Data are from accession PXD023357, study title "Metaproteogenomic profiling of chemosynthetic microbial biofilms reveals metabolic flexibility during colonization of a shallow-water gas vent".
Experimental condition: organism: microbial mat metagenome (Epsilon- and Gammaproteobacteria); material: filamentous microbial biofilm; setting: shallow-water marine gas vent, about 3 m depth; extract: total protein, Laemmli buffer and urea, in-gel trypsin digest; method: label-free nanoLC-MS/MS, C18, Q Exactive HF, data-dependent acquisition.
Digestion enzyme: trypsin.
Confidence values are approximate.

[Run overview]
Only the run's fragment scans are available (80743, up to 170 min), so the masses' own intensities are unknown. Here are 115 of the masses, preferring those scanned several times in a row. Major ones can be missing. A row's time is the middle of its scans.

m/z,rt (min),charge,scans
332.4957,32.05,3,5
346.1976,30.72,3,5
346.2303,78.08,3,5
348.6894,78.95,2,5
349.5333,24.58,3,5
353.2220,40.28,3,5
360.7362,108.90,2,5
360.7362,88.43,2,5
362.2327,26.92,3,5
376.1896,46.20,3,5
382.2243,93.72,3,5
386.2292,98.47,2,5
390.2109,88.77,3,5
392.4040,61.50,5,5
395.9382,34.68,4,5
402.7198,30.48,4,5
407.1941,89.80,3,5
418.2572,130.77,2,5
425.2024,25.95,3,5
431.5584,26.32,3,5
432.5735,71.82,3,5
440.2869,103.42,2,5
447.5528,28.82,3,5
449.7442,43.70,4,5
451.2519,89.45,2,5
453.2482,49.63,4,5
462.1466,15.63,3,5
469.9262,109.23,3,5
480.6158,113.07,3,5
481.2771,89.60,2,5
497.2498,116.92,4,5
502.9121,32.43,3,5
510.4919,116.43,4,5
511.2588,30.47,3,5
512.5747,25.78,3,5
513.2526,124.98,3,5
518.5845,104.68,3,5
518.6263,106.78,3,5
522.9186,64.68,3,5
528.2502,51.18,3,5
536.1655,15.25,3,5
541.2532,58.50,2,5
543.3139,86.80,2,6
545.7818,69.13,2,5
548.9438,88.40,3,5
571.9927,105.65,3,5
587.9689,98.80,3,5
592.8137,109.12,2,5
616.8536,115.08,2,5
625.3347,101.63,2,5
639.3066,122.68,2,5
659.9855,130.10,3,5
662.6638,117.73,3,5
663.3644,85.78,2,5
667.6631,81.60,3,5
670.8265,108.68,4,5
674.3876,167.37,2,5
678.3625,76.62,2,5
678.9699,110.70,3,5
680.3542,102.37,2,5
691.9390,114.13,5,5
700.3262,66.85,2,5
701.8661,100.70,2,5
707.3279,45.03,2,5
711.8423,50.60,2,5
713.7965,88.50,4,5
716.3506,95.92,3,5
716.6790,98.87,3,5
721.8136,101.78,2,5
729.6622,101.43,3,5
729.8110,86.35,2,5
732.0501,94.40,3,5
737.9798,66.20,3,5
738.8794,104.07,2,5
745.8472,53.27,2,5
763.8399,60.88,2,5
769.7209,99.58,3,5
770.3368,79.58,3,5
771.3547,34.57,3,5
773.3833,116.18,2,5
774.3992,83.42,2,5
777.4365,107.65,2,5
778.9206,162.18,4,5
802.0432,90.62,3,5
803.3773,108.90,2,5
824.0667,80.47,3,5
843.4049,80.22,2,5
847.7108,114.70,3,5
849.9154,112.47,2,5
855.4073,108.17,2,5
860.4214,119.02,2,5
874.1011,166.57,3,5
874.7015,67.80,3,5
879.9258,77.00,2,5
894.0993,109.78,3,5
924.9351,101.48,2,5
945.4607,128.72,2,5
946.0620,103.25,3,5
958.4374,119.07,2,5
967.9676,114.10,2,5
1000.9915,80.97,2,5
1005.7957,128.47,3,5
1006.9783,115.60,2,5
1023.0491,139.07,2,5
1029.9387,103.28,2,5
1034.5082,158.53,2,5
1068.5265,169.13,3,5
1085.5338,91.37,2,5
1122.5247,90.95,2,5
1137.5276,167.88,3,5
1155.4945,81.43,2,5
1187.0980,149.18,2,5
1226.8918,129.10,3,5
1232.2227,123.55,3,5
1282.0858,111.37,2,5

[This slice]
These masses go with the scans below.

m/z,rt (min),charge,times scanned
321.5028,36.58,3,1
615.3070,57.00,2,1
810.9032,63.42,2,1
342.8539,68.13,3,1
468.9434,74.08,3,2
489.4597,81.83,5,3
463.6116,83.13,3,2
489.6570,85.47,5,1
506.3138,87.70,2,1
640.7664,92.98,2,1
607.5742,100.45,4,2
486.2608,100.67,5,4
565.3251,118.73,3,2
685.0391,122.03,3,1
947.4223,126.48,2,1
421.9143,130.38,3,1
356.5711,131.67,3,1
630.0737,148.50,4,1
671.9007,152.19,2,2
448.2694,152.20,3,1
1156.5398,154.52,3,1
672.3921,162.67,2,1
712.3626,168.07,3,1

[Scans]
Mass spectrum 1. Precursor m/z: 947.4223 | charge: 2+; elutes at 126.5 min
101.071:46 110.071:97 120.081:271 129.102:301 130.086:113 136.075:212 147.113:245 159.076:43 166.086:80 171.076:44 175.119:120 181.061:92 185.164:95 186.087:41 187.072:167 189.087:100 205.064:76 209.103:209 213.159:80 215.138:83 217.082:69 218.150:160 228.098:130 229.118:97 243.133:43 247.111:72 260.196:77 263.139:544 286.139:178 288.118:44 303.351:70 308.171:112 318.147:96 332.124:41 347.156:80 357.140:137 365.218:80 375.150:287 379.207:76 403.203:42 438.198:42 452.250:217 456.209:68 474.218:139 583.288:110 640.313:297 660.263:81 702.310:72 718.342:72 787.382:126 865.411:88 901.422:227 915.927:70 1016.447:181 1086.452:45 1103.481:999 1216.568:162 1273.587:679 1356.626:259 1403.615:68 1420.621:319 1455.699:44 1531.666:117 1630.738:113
Likeliest peptide: STGEVM[Oxidation]GISDNFGMSFAK (confidence 0.99)
What each peak is: [(147.113, "y1"), (218.150, "y2"), (365.218, "y3"), (452.250, "y4"), (583.288, "y5"), (640.313, "y6"), (787.382, "y7"), (901.422, "y8"), (1016.447, "y9"), (1103.481, "y10"), (1216.568, "y11"), (1273.587, "y12"), (1420.621, "y13"), (189.087, "b2"), (375.150, "b4"), (474.218, "b5"), (129.102, "y1-H2O"), (130.086, "y1-NH3"), (1086.452, "y10-NH3"), (1356.626, "y13-CH4SO"), (1455.699, "y14-CH4SO"), (171.076, "b2-H2O"), (228.098, "b3-H2O"), (357.140, "b4-H2O"), (456.209, "b5-H2O"), (660.263, "b7-H2O"), (347.156, "a4"), (159.076, "TG internal"), (187.072, "GE internal"), (205.064, "M[Oxidation]G internal"), (229.118, "EV internal"), (247.111, "VM[Oxidation] internal"), (286.139, "GEV internal"), (288.118, "TGE internal"), (318.147, "M[Oxidation]GI internal"), (120.081, "imm(F)")]

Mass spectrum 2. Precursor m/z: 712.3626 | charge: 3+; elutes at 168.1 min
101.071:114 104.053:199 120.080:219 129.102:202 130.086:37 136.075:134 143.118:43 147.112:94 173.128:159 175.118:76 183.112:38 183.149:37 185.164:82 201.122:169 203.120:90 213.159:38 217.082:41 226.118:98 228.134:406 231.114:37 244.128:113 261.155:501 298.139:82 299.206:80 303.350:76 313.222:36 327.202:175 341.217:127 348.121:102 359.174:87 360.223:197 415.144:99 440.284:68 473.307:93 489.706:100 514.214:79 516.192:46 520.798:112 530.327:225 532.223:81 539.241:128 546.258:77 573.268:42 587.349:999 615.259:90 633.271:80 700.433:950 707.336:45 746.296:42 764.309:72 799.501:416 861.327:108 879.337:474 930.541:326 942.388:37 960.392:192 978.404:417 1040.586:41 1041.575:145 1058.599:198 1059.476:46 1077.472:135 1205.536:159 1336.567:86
Likeliest peptide: VTDSETMDVVQMVLGGLVNK (confidence 0.99)
What each peak is: [(147.112, "y1"), (261.155, "y2"), (360.223, "y3"), (473.307, "y4"), (530.327, "y5"), (587.349, "y6"), (700.433, "y7"), (799.501, "y8"), (930.541, "y9"), (1058.599, "y10"), (201.122, "b2"), (532.223, "b5"), (633.271, "b6"), (764.309, "b7"), (879.337, "b8"), (978.404, "b9"), (1077.472, "b10"), (1205.536, "b11"), (1336.567, "b12"), (129.102, "y1-H2O"), (130.086, "y1-NH3"), (244.128, "y2-NH3"), (1041.575, "y10-NH3"), (183.112, "b2-H2O"), (298.139, "b3-H2O"), (514.214, "b5-H2O"), (615.259, "b6-H2O"), (746.296, "b7-H2O"), (861.327, "b8-H2O"), (960.392, "b9-H2O"), (173.128, "a2"), (185.164, "VL-CO internal"), (203.120, "MV-CO internal"), (213.159, "VL internal"), (217.082, "TD internal"), (228.134, "VQ internal"), (231.114, "MV internal"), (327.202, "VVQ internal"), (341.217, "LGGL internal"), (348.121, "TMD internal"), (359.174, "VQM internal"), (101.071, "imm(Q)"), (104.053, "imm(M)")]

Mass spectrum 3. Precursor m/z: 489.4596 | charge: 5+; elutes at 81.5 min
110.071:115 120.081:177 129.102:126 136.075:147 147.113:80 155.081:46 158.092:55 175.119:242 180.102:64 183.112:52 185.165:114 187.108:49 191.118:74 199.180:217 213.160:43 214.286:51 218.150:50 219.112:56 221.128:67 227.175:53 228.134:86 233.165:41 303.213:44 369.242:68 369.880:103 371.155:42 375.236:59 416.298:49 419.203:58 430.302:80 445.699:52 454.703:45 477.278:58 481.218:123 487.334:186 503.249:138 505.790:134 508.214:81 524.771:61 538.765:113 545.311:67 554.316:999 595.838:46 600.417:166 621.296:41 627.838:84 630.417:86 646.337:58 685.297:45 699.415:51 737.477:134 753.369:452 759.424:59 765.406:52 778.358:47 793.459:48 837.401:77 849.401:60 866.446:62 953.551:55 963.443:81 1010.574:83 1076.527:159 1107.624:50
Likeliest peptide: INAVAHAC[Carbamidomethyl]PAALM[Oxidation]PGSEHLALKR (confidence 0.99)
What each peak is: [(175.119, "y1"), (303.213, "y2"), (416.298, "y3"), (487.334, "y4"), (600.417, "y5"), (737.477, "y6"), (369.242, "y6²⁺"), (953.551, "y8"), (477.278, "y8²⁺"), (1010.574, "y9"), (505.790, "y9²⁺"), (1107.624, "y10"), (554.316, "y10²⁺"), (369.880, "y10³⁺"), (627.838, "y11²⁺"), (228.134, "b2"), (837.401, "b8"), (419.203, "b8²⁺"), (503.249, "b10²⁺"), (1076.527, "b11"), (538.765, "b11²⁺"), (158.092, "y1-NH3"), (545.311, "y10-H2O²⁺"), (595.838, "y11-CH4SO²⁺"), (155.081, "PG internal"), (371.155, "PGSE internal"), (508.214, "PGSEH internal"), (621.296, "PGSEHL internal"), (110.071, "imm(H)")]

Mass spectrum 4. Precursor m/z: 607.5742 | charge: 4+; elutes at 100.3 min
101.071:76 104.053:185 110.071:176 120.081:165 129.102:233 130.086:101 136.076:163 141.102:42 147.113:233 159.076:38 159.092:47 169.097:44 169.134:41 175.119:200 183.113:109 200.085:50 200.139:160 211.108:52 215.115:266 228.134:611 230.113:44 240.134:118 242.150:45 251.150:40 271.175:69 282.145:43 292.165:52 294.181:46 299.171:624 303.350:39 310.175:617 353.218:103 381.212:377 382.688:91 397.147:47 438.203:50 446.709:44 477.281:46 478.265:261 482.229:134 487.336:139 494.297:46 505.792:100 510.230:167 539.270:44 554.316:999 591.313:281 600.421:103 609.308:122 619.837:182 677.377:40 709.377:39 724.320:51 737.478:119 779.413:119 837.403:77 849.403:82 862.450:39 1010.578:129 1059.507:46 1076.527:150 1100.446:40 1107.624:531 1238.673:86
Relative to scan 3, the neutral mass is about 15.99 Da lighter. Shared peaks include scan 3's y4, y5, y6, y8²⁺, y9, y9²⁺, y10 and y10²⁺. Shifted by that mass, divided by the ion's charge: scan 3's y11²⁺ to 619.837.
Likeliest peptide: INAVAHAC[Carbamidomethyl]PAALMPGSEHLALKR (confidence 0.99)
What each peak is: [(175.119, "y1"), (487.336, "y4"), (600.421, "y5"), (737.478, "y6"), (477.281, "y8²⁺"), (1010.578, "y9"), (505.792, "y9²⁺"), (1107.624, "y10"), (554.316, "y10²⁺"), (1238.673, "y11"), (619.837, "y11²⁺"), (228.134, "b2"), (299.171, "b3"), (677.377, "b7"), (837.403, "b8"), (1076.527, "b11"), (211.108, "b2-NH3"), (282.145, "b3-NH3"), (381.212, "b4-NH3"), (1059.507, "b11-NH3"), (200.139, "a2"), (271.175, "a3"), (141.102, "PA-CO internal"), (169.097, "PA internal"), (240.134, "PAA internal"), (242.150, "AVA internal"), (251.150, "HL internal"), (353.218, "PAAL internal"), (104.053, "imm(M)"), (110.071, "imm(H)")]

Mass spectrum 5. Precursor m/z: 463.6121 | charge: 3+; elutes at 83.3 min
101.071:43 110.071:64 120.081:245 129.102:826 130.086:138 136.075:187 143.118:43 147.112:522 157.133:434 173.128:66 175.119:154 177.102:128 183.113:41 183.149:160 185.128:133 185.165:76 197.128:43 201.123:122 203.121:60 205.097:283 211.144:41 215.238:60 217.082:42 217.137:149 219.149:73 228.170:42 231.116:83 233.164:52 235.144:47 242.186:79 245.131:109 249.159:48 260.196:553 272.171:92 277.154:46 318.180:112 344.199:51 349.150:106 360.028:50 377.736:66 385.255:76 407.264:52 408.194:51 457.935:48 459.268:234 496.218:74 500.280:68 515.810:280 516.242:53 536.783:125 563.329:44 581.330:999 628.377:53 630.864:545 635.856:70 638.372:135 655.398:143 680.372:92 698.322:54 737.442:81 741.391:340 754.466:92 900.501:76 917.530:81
Likeliest peptide: KVMLYVGGLRPR (confidence 0.99)
What each peak is: [(175.119, "y1"), (272.171, "y2"), (655.398, "y6"), (754.466, "y7"), (377.736, "y7²⁺"), (917.530, "y8"), (459.268, "y8²⁺"), (515.810, "y9²⁺"), (581.330, "y10²⁺"), (630.864, "y11²⁺"), (228.170, "b2"), (318.180, "b5²⁺"), (638.372, "y6-NH3"), (737.442, "y7-NH3"), (900.501, "y8-NH3"), (211.144, "b2-NH3"), (457.935, "precursor-NH3³⁺"), (344.199, "VML internal"), (408.194, "MLY internal"), (136.075, "imm(Y)")]

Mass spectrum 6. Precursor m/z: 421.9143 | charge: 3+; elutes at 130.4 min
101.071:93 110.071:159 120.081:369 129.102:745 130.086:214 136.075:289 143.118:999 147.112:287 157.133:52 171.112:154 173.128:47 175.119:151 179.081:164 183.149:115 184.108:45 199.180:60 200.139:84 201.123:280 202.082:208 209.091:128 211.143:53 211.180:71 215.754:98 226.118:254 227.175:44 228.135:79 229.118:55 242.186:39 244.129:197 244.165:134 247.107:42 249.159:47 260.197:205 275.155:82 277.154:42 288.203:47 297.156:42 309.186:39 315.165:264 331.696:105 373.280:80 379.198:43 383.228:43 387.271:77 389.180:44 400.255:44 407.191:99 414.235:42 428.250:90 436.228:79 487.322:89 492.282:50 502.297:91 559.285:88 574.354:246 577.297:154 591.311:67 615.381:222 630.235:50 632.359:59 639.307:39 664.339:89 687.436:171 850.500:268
Likeliest peptide: GLDKYLSNIIK (confidence 0.50); GLDKYLSNLIK (confidence 0.50)
Mass alone cannot separate the I and L versions.
What each peak is, taking the likeliest candidate: [(147.112, "y1"), (260.197, "y2"), (373.280, "y3"), (487.322, "y4"), (244.165, "y4²⁺"), (574.354, "y5"), (687.436, "y6"), (850.500, "y7"), (171.112, "b2"), (414.235, "b4"), (577.297, "b5"), (129.102, "y1-H2O"), (130.086, "y1-NH3"), (242.186, "y2-H2O"), (559.285, "b5-H2O"), (143.118, "a2"), (297.156, "LSN-H2O internal"), (315.165, "LSN internal"), (407.191, "DKY internal"), (428.250, "LSNI internal"), (492.282, "KYLS internal"), (136.075, "imm(Y)")]

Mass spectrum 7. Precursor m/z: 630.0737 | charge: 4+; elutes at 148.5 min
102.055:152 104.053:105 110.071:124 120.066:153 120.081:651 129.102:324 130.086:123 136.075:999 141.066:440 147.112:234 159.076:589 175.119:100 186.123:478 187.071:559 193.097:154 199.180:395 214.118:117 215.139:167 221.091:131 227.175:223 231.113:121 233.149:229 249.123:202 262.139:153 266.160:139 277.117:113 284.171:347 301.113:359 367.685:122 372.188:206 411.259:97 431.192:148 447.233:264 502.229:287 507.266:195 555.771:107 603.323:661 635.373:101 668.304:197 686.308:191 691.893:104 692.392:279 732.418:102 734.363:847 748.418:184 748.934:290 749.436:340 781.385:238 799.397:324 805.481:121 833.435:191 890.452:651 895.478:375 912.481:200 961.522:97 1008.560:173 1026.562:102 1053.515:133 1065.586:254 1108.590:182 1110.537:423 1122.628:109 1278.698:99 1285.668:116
Likeliest peptide: no reliable match

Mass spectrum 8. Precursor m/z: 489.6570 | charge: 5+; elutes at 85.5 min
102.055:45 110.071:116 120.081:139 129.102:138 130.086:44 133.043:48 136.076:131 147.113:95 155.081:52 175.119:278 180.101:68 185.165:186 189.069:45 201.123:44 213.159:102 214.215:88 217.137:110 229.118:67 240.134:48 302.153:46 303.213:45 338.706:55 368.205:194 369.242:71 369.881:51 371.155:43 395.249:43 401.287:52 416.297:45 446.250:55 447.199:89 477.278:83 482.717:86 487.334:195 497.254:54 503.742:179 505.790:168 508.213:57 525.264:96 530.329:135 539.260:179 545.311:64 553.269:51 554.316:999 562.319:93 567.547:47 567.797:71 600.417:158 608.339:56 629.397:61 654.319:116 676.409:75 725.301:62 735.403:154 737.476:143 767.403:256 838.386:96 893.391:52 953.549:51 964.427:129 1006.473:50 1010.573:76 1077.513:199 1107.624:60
Against scan 3, the neutral mass is about 0.99 Da heavier. The peaks in common include that scan's y6²⁺, y8, y8²⁺, y9, y9²⁺, y10, y10²⁺ and y10³⁺. Shifted by that mass, divided by the ion's charge: that scan's b2 to 229.118, b8 to 838.386, b10²⁺ to 503.742, b11 to 1077.513, b11²⁺ to 539.260.
Likeliest peptide: IN[Deamidated]AVAHAC[Carbamidomethyl]PAALM[Oxidation]PGSEHLALKR (confidence 0.98)
What each peak is: [(175.119, "y1"), (303.213, "y2"), (416.297, "y3"), (487.334, "y4"), (600.417, "y5"), (737.476, "y6"), (369.242, "y6²⁺"), (953.549, "y8"), (477.278, "y8²⁺"), (1010.573, "y9"), (505.790, "y9²⁺"), (1107.624, "y10"), (554.316, "y10²⁺"), (369.881, "y10³⁺"), (229.118, "b2"), (838.386, "b8"), (1006.473, "b10"), (503.742, "b10²⁺"), (1077.513, "b11"), (539.260, "b11²⁺"), (545.311, "y10-H2O²⁺"), (201.123, "a2"), (155.081, "PG internal"), (240.134, "PAA internal"), (371.155, "PGSE internal"), (508.213, "PGSEH internal"), (102.055, "imm(E)"), (110.071, "imm(H)"), (133.043, "imm(C(cam))")]

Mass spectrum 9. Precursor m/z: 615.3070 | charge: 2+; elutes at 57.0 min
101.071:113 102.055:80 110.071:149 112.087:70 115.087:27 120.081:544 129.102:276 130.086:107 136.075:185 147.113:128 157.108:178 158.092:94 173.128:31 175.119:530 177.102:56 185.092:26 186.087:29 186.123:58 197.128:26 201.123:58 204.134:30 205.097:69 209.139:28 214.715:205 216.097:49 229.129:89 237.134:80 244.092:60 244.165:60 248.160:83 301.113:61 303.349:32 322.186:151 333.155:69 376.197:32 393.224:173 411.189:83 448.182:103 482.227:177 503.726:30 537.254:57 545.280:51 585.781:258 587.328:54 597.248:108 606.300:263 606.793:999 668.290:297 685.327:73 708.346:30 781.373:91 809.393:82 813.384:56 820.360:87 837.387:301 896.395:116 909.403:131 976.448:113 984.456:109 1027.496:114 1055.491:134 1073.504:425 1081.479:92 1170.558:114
Likeliest peptide: RPYQYEFAR (confidence 0.99)
What each peak is: [(175.119, "y1"), (393.224, "y3"), (685.327, "y5"), (813.384, "y6"), (976.448, "y7"), (1073.504, "y8"), (537.254, "y8²⁺"), (545.280, "b4"), (708.346, "b5"), (837.387, "b6"), (984.456, "b7"), (1055.491, "b8"), (157.108, "y1-H2O"), (158.092, "y1-NH3"), (229.129, "y2-NH3"), (376.197, "y3-NH3"), (237.134, "b2-NH3"), (820.360, "b6-NH3"), (809.393, "a6"), (1027.496, "a8"), (606.300, "precursor-H2O²⁺"), (606.793, "precursor-NH3²⁺"), (101.071, "imm(Q)"), (102.055, "imm(E)"), (112.087, "imm(R-NH3)"), (120.081, "imm(F)"), (136.075, "imm(Y)")]

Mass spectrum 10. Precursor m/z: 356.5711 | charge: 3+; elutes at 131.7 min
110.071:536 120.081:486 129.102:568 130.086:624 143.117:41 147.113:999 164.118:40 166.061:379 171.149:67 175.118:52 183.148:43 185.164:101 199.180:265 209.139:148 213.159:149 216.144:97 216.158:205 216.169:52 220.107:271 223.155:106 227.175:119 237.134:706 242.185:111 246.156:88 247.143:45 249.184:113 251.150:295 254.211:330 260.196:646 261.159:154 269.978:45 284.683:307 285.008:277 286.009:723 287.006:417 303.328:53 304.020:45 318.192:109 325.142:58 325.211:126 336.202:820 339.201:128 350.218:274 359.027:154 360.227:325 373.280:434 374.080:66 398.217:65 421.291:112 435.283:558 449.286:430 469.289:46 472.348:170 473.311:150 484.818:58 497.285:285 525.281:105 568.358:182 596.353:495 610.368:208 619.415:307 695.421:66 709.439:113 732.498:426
Likeliest peptide: VVHLFVLLK (confidence 0.99)
What each peak is: [(147.113, "y1"), (260.196, "y2"), (373.280, "y3"), (472.348, "y4"), (619.415, "y5"), (732.498, "y6"), (435.283, "y7²⁺"), (484.818, "y8²⁺"), (336.202, "b3"), (449.286, "b4"), (596.353, "b5"), (695.421, "b6"), (129.102, "y1-H2O"), (130.086, "y1-NH3"), (242.185, "y2-H2O"), (318.192, "b3-H2O"), (216.144, "b4-H2O²⁺"), (171.149, "a2"), (421.291, "a4"), (568.358, "a5"), (185.164, "VL-CO internal"), (199.180, "LL-CO internal"), (209.139, "VH-CO internal"), (213.159, "VL internal"), (223.155, "HL-CO internal"), (227.175, "LL internal"), (237.134, "VH internal"), (247.143, "FV internal"), (251.150, "HL internal"), (261.159, "LF internal"), (350.218, "VHL internal"), (360.227, "LFV internal"), (398.217, "HLF internal"), (473.311, "LFVL internal"), (497.285, "VHLF internal"), (110.071, "imm(H)"), (120.081, "imm(F)")]

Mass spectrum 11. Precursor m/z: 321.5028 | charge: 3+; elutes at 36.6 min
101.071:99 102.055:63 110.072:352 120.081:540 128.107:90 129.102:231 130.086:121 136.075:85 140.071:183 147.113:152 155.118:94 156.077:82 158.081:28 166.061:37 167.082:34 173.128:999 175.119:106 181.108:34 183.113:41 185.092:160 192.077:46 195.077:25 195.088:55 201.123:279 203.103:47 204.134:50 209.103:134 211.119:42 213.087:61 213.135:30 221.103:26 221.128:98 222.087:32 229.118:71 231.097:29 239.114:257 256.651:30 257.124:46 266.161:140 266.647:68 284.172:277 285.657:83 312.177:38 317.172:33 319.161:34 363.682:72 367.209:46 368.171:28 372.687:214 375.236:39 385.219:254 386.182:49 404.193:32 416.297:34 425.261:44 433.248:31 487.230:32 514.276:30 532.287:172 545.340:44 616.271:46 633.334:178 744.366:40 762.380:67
Likeliest peptide: TVETFTHK (confidence 0.99)
What each peak is: [(147.113, "y1"), (284.172, "y2"), (385.219, "y3"), (532.287, "y4"), (266.647, "y4²⁺"), (633.334, "y5"), (317.172, "y5²⁺"), (762.380, "y6"), (201.123, "b2"), (129.102, "y1-H2O"), (130.086, "y1-NH3"), (266.161, "y2-H2O"), (367.209, "y3-H2O"), (514.276, "y4-H2O"), (744.366, "y6-H2O"), (372.687, "y6-H2O²⁺"), (183.113, "b2-H2O"), (173.128, "a2"), (203.103, "ET-CO internal"), (211.119, "TH-CO internal"), (213.087, "ET-H2O internal"), (221.103, "TH-H2O internal"), (229.118, "VE internal"), (231.097, "ET internal"), (239.114, "TH internal"), (368.171, "FTH-H2O internal"), (386.182, "FTH internal"), (487.230, "TFTH internal"), (102.055, "imm(E)"), (110.072, "imm(H)"), (120.081, "imm(F)")]

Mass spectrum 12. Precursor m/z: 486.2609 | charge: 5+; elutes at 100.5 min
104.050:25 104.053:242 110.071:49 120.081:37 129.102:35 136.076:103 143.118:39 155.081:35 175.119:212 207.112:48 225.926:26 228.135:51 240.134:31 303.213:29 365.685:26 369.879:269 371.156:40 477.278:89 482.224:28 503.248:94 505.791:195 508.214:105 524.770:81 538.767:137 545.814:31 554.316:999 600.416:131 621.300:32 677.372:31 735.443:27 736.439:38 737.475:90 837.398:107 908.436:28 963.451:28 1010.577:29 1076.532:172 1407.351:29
The same neutral mass as scan 4, at another charge and at about the same time. Recurring here: that scan's b11, y1, y5, y6, y8²⁺, y9, y9²⁺ and y10²⁺.
Likeliest peptide: INAVAHAC[Carbamidomethyl]PAALMPGSEHLALKR (confidence 0.99)
What each peak is: [(175.119, "y1"), (303.213, "y2"), (600.416, "y5"), (737.475, "y6"), (477.278, "y8²⁺"), (1010.577, "y9"), (505.791, "y9²⁺"), (554.316, "y10²⁺"), (369.879, "y10³⁺"), (228.135, "b2"), (677.372, "b7"), (837.398, "b8"), (503.248, "b10²⁺"), (1076.532, "b11"), (538.767, "b11²⁺"), (155.081, "PG internal"), (240.134, "PAA internal"), (371.156, "PGSE internal"), (508.214, "PGSEH internal"), (621.300, "PGSEHL internal"), (104.053, "imm(M)"), (110.071, "imm(H)")]

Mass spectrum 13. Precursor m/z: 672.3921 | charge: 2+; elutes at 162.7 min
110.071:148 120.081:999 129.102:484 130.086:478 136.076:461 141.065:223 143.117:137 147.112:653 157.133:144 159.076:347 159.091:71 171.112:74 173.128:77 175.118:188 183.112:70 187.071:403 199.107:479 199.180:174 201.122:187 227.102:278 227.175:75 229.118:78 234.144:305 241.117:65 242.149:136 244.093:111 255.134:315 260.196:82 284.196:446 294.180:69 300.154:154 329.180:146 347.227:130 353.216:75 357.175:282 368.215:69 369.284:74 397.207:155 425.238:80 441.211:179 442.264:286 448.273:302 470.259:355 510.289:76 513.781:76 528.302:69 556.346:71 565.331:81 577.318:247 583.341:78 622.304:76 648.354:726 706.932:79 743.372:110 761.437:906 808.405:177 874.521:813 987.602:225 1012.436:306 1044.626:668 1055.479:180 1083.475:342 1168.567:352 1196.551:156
Likeliest peptide: N[Deamidated]ALGLLIAETISK (confidence 0.98)
What each peak is: [(147.112, "y1"), (234.144, "y2"), (347.227, "y3"), (448.273, "y4"), (577.318, "y5"), (648.354, "y6"), (761.437, "y7"), (874.521, "y8"), (987.602, "y9"), (1044.626, "y10"), (187.071, "b2"), (300.154, "b3"), (357.175, "b4"), (470.259, "b5"), (583.341, "b6"), (129.102, "y1-H2O"), (130.086, "y1-NH3"), (565.331, "b6-H2O"), (159.076, "a2"), (329.180, "a4"), (442.264, "a5"), (143.117, "LG-CO internal"), (171.112, "LG internal"), (173.128, "IS-CO internal"), (183.112, "IS-H2O internal"), (199.180, "LL-CO internal"), (201.122, "IS internal"), (227.175, "LL internal"), (242.149, "ALG internal"), (284.196, "LGL internal")]

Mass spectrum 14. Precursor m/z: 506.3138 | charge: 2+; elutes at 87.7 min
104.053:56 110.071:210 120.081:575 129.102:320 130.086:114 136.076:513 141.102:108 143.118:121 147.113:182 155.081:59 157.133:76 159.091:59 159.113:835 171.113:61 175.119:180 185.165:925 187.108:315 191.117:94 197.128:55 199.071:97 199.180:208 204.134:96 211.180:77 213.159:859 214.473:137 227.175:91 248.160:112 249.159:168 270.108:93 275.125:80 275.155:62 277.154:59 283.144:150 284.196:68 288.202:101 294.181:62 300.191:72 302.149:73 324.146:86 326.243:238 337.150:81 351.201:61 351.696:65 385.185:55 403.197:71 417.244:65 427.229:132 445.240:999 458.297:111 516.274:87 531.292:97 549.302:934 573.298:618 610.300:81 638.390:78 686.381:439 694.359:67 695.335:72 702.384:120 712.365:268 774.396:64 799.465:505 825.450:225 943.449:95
Likeliest peptide: IVLLGAPGSGK (confidence 0.99)
What each peak is: [(147.113, "y1"), (204.134, "y2"), (445.240, "y5"), (516.274, "y6"), (573.298, "y7"), (686.381, "y8"), (799.465, "y9"), (213.159, "b2"), (326.243, "b3"), (129.102, "y1-H2O"), (130.086, "y1-NH3"), (187.108, "y2-NH3"), (427.229, "y5-H2O"), (185.165, "a2"), (143.118, "LG-CO internal"), (155.081, "PG internal"), (171.113, "LG internal"), (199.180, "LL-CO internal"), (227.175, "LL internal"), (284.196, "LLG internal")]

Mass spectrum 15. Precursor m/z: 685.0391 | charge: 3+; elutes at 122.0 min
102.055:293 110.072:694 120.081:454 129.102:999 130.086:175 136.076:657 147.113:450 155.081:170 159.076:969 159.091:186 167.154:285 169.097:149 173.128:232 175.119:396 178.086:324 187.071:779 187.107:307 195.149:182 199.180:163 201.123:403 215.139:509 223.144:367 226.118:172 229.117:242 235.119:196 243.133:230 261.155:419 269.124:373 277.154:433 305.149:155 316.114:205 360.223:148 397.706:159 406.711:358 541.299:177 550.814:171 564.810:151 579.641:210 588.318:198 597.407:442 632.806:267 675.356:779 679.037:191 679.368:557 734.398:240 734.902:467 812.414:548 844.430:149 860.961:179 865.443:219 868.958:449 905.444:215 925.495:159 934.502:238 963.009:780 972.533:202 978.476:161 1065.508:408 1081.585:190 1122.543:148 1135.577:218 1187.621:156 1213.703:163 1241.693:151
Likeliest peptide: KGFTLRPGDGVIHSWLNR (confidence 0.99)
What each peak is: [(175.119, "y1"), (588.318, "y4"), (675.356, "y5"), (812.414, "y6"), (406.711, "y6²⁺"), (925.495, "y7"), (1081.585, "y9"), (541.299, "y9²⁺"), (860.961, "y15²⁺"), (934.502, "y16²⁺"), (963.009, "y17²⁺"), (972.533, "b9"), (564.810, "b11²⁺"), (1241.693, "b12"), (397.706, "y6-H2O²⁺"), (169.097, "b2-NH3"), (1213.703, "a12"), (679.037, "precursor-H2O³⁺"), (679.368, "precursor-NH3³⁺"), (110.072, "imm(H)"), (120.081, "imm(F)"), (159.091, "imm(W)")]

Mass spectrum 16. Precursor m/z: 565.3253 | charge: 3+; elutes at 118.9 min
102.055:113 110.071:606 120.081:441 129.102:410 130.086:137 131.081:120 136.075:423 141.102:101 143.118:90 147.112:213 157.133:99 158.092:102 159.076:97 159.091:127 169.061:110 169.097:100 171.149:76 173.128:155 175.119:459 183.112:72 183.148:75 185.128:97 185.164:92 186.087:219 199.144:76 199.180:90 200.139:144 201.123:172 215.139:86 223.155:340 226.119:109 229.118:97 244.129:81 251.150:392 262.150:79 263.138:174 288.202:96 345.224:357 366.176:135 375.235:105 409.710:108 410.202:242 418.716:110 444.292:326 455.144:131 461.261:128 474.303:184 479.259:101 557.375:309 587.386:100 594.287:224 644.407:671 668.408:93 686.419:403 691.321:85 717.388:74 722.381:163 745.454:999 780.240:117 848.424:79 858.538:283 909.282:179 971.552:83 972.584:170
Likeliest peptide: HLDIDKNITGLVISR (confidence 0.99)
What each peak is: [(175.119, "y1"), (262.150, "y2"), (375.235, "y3"), (474.303, "y4"), (587.386, "y5"), (644.407, "y6"), (745.454, "y7"), (858.538, "y8"), (972.584, "y9"), (251.150, "b2"), (366.176, "b3"), (479.259, "b4"), (594.287, "b5"), (722.381, "b6"), (418.716, "b7²⁺"), (158.092, "y1-NH3"), (409.710, "b7-H2O²⁺"), (410.202, "b7-NH3²⁺"), (223.155, "a2"), (131.081, "TG-CO internal"), (159.076, "TG internal"), (173.128, "IS-CO internal"), (183.112, "IS-H2O internal"), (201.123, "IS internal"), (215.139, "IT internal"), (229.118, "LD internal"), (244.129, "DK internal"), (110.071, "imm(H)")]

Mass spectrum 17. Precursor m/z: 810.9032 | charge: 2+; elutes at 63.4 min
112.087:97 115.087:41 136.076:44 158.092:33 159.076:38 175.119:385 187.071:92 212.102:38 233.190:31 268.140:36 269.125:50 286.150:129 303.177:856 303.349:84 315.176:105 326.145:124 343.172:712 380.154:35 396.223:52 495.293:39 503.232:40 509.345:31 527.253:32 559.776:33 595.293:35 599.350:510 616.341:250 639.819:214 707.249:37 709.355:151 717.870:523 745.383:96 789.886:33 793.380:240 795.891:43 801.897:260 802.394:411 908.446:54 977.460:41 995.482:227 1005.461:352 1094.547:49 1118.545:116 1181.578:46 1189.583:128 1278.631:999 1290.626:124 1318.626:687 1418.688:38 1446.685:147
Likeliest peptide: GERPSVSYELAEQR (confidence 0.99)
What each peak is: [(175.119, "y1"), (303.177, "y2"), (616.341, "y5"), (745.383, "y6"), (908.446, "y7"), (995.482, "y8"), (1094.547, "y9"), (1181.578, "y10"), (1278.631, "y11"), (639.819, "y11²⁺"), (717.870, "y12²⁺"), (187.071, "b2"), (343.172, "b3"), (527.253, "b5"), (1005.461, "b9"), (503.232, "b9²⁺"), (1118.545, "b10"), (559.776, "b10²⁺"), (1189.583, "b11"), (595.293, "b11²⁺"), (1318.626, "b12"), (1446.685, "b13"), (158.092, "y1-NH3"), (286.150, "y2-NH3"), (977.460, "y8-H2O"), (709.355, "y12-NH3²⁺"), (326.145, "b3-NH3"), (159.076, "a2"), (315.176, "a3"), (1290.626, "a12"), (1418.688, "a13"), (801.897, "precursor-H2O²⁺"), (802.394, "precursor-NH3²⁺"), (112.087, "imm(R-NH3)"), (136.076, "imm(Y)")]

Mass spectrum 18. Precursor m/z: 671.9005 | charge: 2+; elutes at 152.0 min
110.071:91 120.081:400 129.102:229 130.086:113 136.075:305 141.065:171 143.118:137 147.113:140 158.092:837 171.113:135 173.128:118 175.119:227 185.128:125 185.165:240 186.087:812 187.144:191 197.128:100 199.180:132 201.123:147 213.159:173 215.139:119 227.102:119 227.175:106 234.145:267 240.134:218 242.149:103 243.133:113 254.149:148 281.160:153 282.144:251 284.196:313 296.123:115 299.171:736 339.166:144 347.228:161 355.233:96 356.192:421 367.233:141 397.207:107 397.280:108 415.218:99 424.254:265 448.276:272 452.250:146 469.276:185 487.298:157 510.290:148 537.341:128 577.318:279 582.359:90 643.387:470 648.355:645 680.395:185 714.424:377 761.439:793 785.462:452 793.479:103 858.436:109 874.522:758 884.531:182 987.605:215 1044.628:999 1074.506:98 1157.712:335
Relative to scan 13, this peptide measures about 0.98 Da lighter. Recurring here: scan 13's y3, y4, y5, y6, y7, y8, y9 and y10. Shifted by that mass: scan 13's b2 to 186.087, b3 to 299.171, b4 to 356.192, b5 to 469.276, b6 to 582.359.
Likeliest peptide: NALGLLIAETISK (confidence 0.99)
What each peak is: [(147.113, "y1"), (234.145, "y2"), (347.228, "y3"), (448.276, "y4"), (577.318, "y5"), (648.355, "y6"), (761.439, "y7"), (874.522, "y8"), (987.605, "y9"), (1044.628, "y10"), (1157.712, "y11"), (186.087, "b2"), (299.171, "b3"), (356.192, "b4"), (469.276, "b5"), (582.359, "b6"), (129.102, "y1-H2O"), (130.086, "y1-NH3"), (281.160, "b3-H2O"), (282.144, "b3-NH3"), (339.166, "b4-NH3"), (452.250, "b5-NH3"), (158.092, "a2"), (143.118, "LG-CO internal"), (171.113, "LG internal"), (173.128, "IS-CO internal"), (185.128, "AL internal"), (187.144, "TI-CO internal"), (197.128, "TI-H2O internal"), (199.180, "LL-CO internal"), (201.123, "IS internal"), (215.139, "TI internal"), (227.175, "LL internal"), (242.149, "ALG internal"), (284.196, "LGL internal"), (355.233, "ALGL internal"), (397.280, "LGLL internal"), (415.218, "IAET internal")]

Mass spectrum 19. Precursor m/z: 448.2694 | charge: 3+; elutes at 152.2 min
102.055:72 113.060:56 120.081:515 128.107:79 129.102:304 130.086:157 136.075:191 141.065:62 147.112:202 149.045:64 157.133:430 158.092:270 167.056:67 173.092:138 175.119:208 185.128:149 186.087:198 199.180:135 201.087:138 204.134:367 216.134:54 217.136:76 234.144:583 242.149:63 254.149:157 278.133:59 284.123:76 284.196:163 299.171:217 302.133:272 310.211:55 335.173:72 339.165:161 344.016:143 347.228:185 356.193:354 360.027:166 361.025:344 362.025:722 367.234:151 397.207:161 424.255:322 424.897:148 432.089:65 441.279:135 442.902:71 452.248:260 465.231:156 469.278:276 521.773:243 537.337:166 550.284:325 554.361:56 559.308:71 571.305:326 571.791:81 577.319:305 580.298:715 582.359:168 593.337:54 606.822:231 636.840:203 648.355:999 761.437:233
The same neutral mass as scan 18, in a different charge state and at about the same time. The peaks in common include scan 18's b5, b6, y1, y2, y3, y5, y6 and y7.
Likeliest peptide: NALGLLIAETISK (confidence 0.99)
What each peak is: [(147.112, "y1"), (234.144, "y2"), (347.228, "y3"), (577.319, "y5"), (648.355, "y6"), (761.437, "y7"), (186.087, "b2"), (299.171, "b3"), (356.193, "b4"), (469.278, "b5"), (582.359, "b6"), (129.102, "y1-H2O"), (130.086, "y1-NH3"), (216.134, "y2-H2O"), (559.308, "y5-H2O"), (339.165, "b4-NH3"), (452.248, "b5-NH3"), (158.092, "a2"), (441.279, "a5"), (554.361, "a6"), (242.149, "ALG internal"), (284.123, "AET-H2O internal"), (284.196, "LGL internal"), (302.133, "AET internal"), (102.055, "imm(E)")]

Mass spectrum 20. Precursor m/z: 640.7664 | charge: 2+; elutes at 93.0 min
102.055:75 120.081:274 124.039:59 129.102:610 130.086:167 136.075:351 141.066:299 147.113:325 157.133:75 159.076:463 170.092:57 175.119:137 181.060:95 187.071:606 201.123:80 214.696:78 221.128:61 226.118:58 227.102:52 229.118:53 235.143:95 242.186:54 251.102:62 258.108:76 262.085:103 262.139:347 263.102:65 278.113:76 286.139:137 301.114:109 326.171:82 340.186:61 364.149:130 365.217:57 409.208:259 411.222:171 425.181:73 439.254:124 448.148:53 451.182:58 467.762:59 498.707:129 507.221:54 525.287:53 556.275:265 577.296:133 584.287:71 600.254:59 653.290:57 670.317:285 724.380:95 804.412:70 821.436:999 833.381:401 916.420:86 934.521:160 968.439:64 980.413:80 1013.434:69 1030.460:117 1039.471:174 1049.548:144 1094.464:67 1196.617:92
Likeliest peptide: GENM[Oxidation]YNFFDK (confidence 0.99)
What each peak is: [(147.113, "y1"), (262.139, "y2"), (409.208, "y3"), (556.275, "y4"), (670.317, "y5"), (833.381, "y6"), (980.413, "y7"), (1094.464, "y8"), (187.071, "b2"), (301.114, "b3"), (448.148, "b4"), (129.102, "y1-H2O"), (130.086, "y1-NH3"), (653.290, "y5-NH3"), (916.420, "y7-CH4SO"), (1030.460, "y8-CH4SO"), (159.076, "a2"), (262.085, "NM[Oxidation] internal"), (263.102, "FD internal"), (278.113, "YN internal"), (425.181, "YNF internal"), (102.055, "imm(E)"), (120.081, "imm(F)"), (136.075, "imm(Y)")]
Probably co-isolated: GEVYSSTFDLPAQNHVR, charge 3, m/z 640.65; its peaks: y1 175.119, b3 286.139, y4 525.287, y6 724.380, y7 821.436, y8 934.521, y9 1049.548, y10 1196.617

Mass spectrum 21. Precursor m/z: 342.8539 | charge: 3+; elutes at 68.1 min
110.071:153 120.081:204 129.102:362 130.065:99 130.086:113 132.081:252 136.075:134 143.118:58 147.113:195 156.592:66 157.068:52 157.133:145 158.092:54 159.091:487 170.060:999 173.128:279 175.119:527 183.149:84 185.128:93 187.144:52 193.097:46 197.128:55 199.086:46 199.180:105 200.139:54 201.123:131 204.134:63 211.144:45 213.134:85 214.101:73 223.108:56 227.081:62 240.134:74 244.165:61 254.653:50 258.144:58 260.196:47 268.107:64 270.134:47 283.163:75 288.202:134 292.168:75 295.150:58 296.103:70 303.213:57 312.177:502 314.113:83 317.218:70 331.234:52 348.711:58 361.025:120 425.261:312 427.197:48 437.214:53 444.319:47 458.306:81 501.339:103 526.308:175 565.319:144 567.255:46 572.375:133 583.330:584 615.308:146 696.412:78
Likeliest peptide: WGSLGTLHR (confidence 0.99)
What each peak is: [(175.119, "y1"), (312.177, "y2"), (156.592, "y2²⁺"), (425.261, "y3"), (213.134, "y3²⁺"), (526.308, "y4"), (583.330, "y5"), (292.168, "y5²⁺"), (696.412, "y6"), (348.711, "y6²⁺"), (158.092, "y1-NH3"), (295.150, "y2-NH3"), (254.653, "y4-H2O²⁺"), (565.319, "y5-H2O"), (283.163, "y5-H2O²⁺"), (240.134, "GSL-H2O internal"), (258.144, "GSL internal"), (110.071, "imm(H)"), (159.091, "imm(W)")]

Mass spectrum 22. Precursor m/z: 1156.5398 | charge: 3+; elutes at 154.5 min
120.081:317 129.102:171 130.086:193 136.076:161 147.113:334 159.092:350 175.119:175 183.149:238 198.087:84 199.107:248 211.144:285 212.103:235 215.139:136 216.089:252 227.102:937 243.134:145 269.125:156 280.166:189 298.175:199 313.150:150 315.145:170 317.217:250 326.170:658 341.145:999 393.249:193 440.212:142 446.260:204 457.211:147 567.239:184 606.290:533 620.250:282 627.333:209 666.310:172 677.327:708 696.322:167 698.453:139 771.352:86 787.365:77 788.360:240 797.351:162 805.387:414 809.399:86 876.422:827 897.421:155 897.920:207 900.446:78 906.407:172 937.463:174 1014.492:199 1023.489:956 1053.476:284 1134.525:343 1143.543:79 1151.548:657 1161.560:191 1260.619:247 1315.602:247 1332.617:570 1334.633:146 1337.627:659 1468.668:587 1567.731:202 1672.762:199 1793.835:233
Likeliest peptide: PLSITDC[Carbamidomethyl]LNYGNPENPEVMWQFAQGC[Carbamidomethyl]EGIK (confidence 0.90)
What each peak is: [(147.113, "y1"), (317.217, "y3"), (446.260, "y4"), (606.290, "y5"), (211.144, "b2"), (298.175, "b3"), (627.333, "b6"), (787.365, "b7"), (900.446, "b8"), (1014.492, "b9"), (129.102, "y1-H2O"), (130.086, "y1-NH3"), (280.166, "b3-H2O"), (393.249, "b4-H2O"), (183.149, "a2"), (269.125, "GNP internal"), (326.170, "PEV internal"), (341.145, "NPE internal"), (440.212, "NPEV internal"), (457.211, "PEVM internal"), (567.239, "PENPE internal"), (666.310, "PENPEV internal"), (771.352, "PEVMWQ internal"), (120.081, "imm(F)"), (136.076, "imm(Y)"), (159.092, "imm(W)")]

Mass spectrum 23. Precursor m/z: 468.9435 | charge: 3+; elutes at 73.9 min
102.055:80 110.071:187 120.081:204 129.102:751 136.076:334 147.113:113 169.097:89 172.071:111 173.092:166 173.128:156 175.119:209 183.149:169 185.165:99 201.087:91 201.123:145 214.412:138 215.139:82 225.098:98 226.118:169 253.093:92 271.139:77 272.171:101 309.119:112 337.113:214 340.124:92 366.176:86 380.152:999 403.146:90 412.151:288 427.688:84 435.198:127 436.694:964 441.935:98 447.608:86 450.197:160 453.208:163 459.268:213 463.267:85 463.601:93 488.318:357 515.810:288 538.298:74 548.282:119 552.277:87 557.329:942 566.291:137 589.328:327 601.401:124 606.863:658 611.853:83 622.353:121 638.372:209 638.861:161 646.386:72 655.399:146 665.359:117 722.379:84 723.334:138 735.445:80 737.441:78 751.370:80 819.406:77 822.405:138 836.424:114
Compared with scan 5, the neutral mass is about 15.99 Da heavier. The peaks in common include that scan's y1, y2, y6, y8²⁺ and y9²⁺. Moved by the same mass, divided by the ion's charge: scan 5's y10²⁺ to 589.328, y11²⁺ to 638.861.
Likeliest peptide: KVM[Oxidation]LYVGGLRPR (confidence 0.99)
What each peak is: [(175.119, "y1"), (272.171, "y2"), (655.399, "y6"), (459.268, "y8²⁺"), (515.810, "y9²⁺"), (589.328, "y10²⁺"), (638.861, "y11²⁺"), (638.372, "y6-NH3"), (737.441, "y7-NH3"), (557.329, "y10-CH4SO²⁺"), (606.863, "y11-CH4SO²⁺"), (447.608, "precursor-CH4SO³⁺"), (463.267, "precursor-NH3³⁺"), (136.076, "imm(Y)"), (463.601, "precursor-NH3³⁺ isotope")]

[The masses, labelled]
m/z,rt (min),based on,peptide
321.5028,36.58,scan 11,TVETFTHK
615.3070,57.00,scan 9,RPYQYEFAR
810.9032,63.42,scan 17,GERPSVSYELAEQR
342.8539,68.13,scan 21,WGSLGTLHR
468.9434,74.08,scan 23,KVM[Oxidation]LYVGGLRPR
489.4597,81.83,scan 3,INAVAHAC[Carbamidomethyl]PAALM[Oxidation]PGSEHLALKR
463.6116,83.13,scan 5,KVMLYVGGLRPR
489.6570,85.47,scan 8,IN[Deamidated]AVAHAC[Carbamidomethyl]PAALM[Oxidation]PGSEHLALKR
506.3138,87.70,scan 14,IVLLGAPGSGK
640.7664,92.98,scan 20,GENM[Oxidation]YNFFDK
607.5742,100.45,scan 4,INAVAHAC[Carbamidomethyl]PAALMPGSEHLALKR
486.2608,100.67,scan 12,INAVAHAC[Carbamidomethyl]PAALMPGSEHLALKR
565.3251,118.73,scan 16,HLDIDKNITGLVISR
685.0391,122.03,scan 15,KGFTLRPGDGVIHSWLNR
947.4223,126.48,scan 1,STGEVM[Oxidation]GISDNFGMSFAK
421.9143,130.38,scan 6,GLDKYLSNIIK (I or L uncertain)
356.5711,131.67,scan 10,VVHLFVLLK
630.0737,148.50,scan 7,unlabelled
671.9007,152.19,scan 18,NALGLLIAETISK
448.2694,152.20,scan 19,NALGLLIAETISK
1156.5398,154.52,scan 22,PLSITDC[Carbamidomethyl]LNYGNPENPEVMWQFAQGC[Carbamidomethyl]EGIK
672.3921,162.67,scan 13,N[Deamidated]ALGLLIAETISK
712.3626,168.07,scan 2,VTDSETMDVVQMVLGGLVNK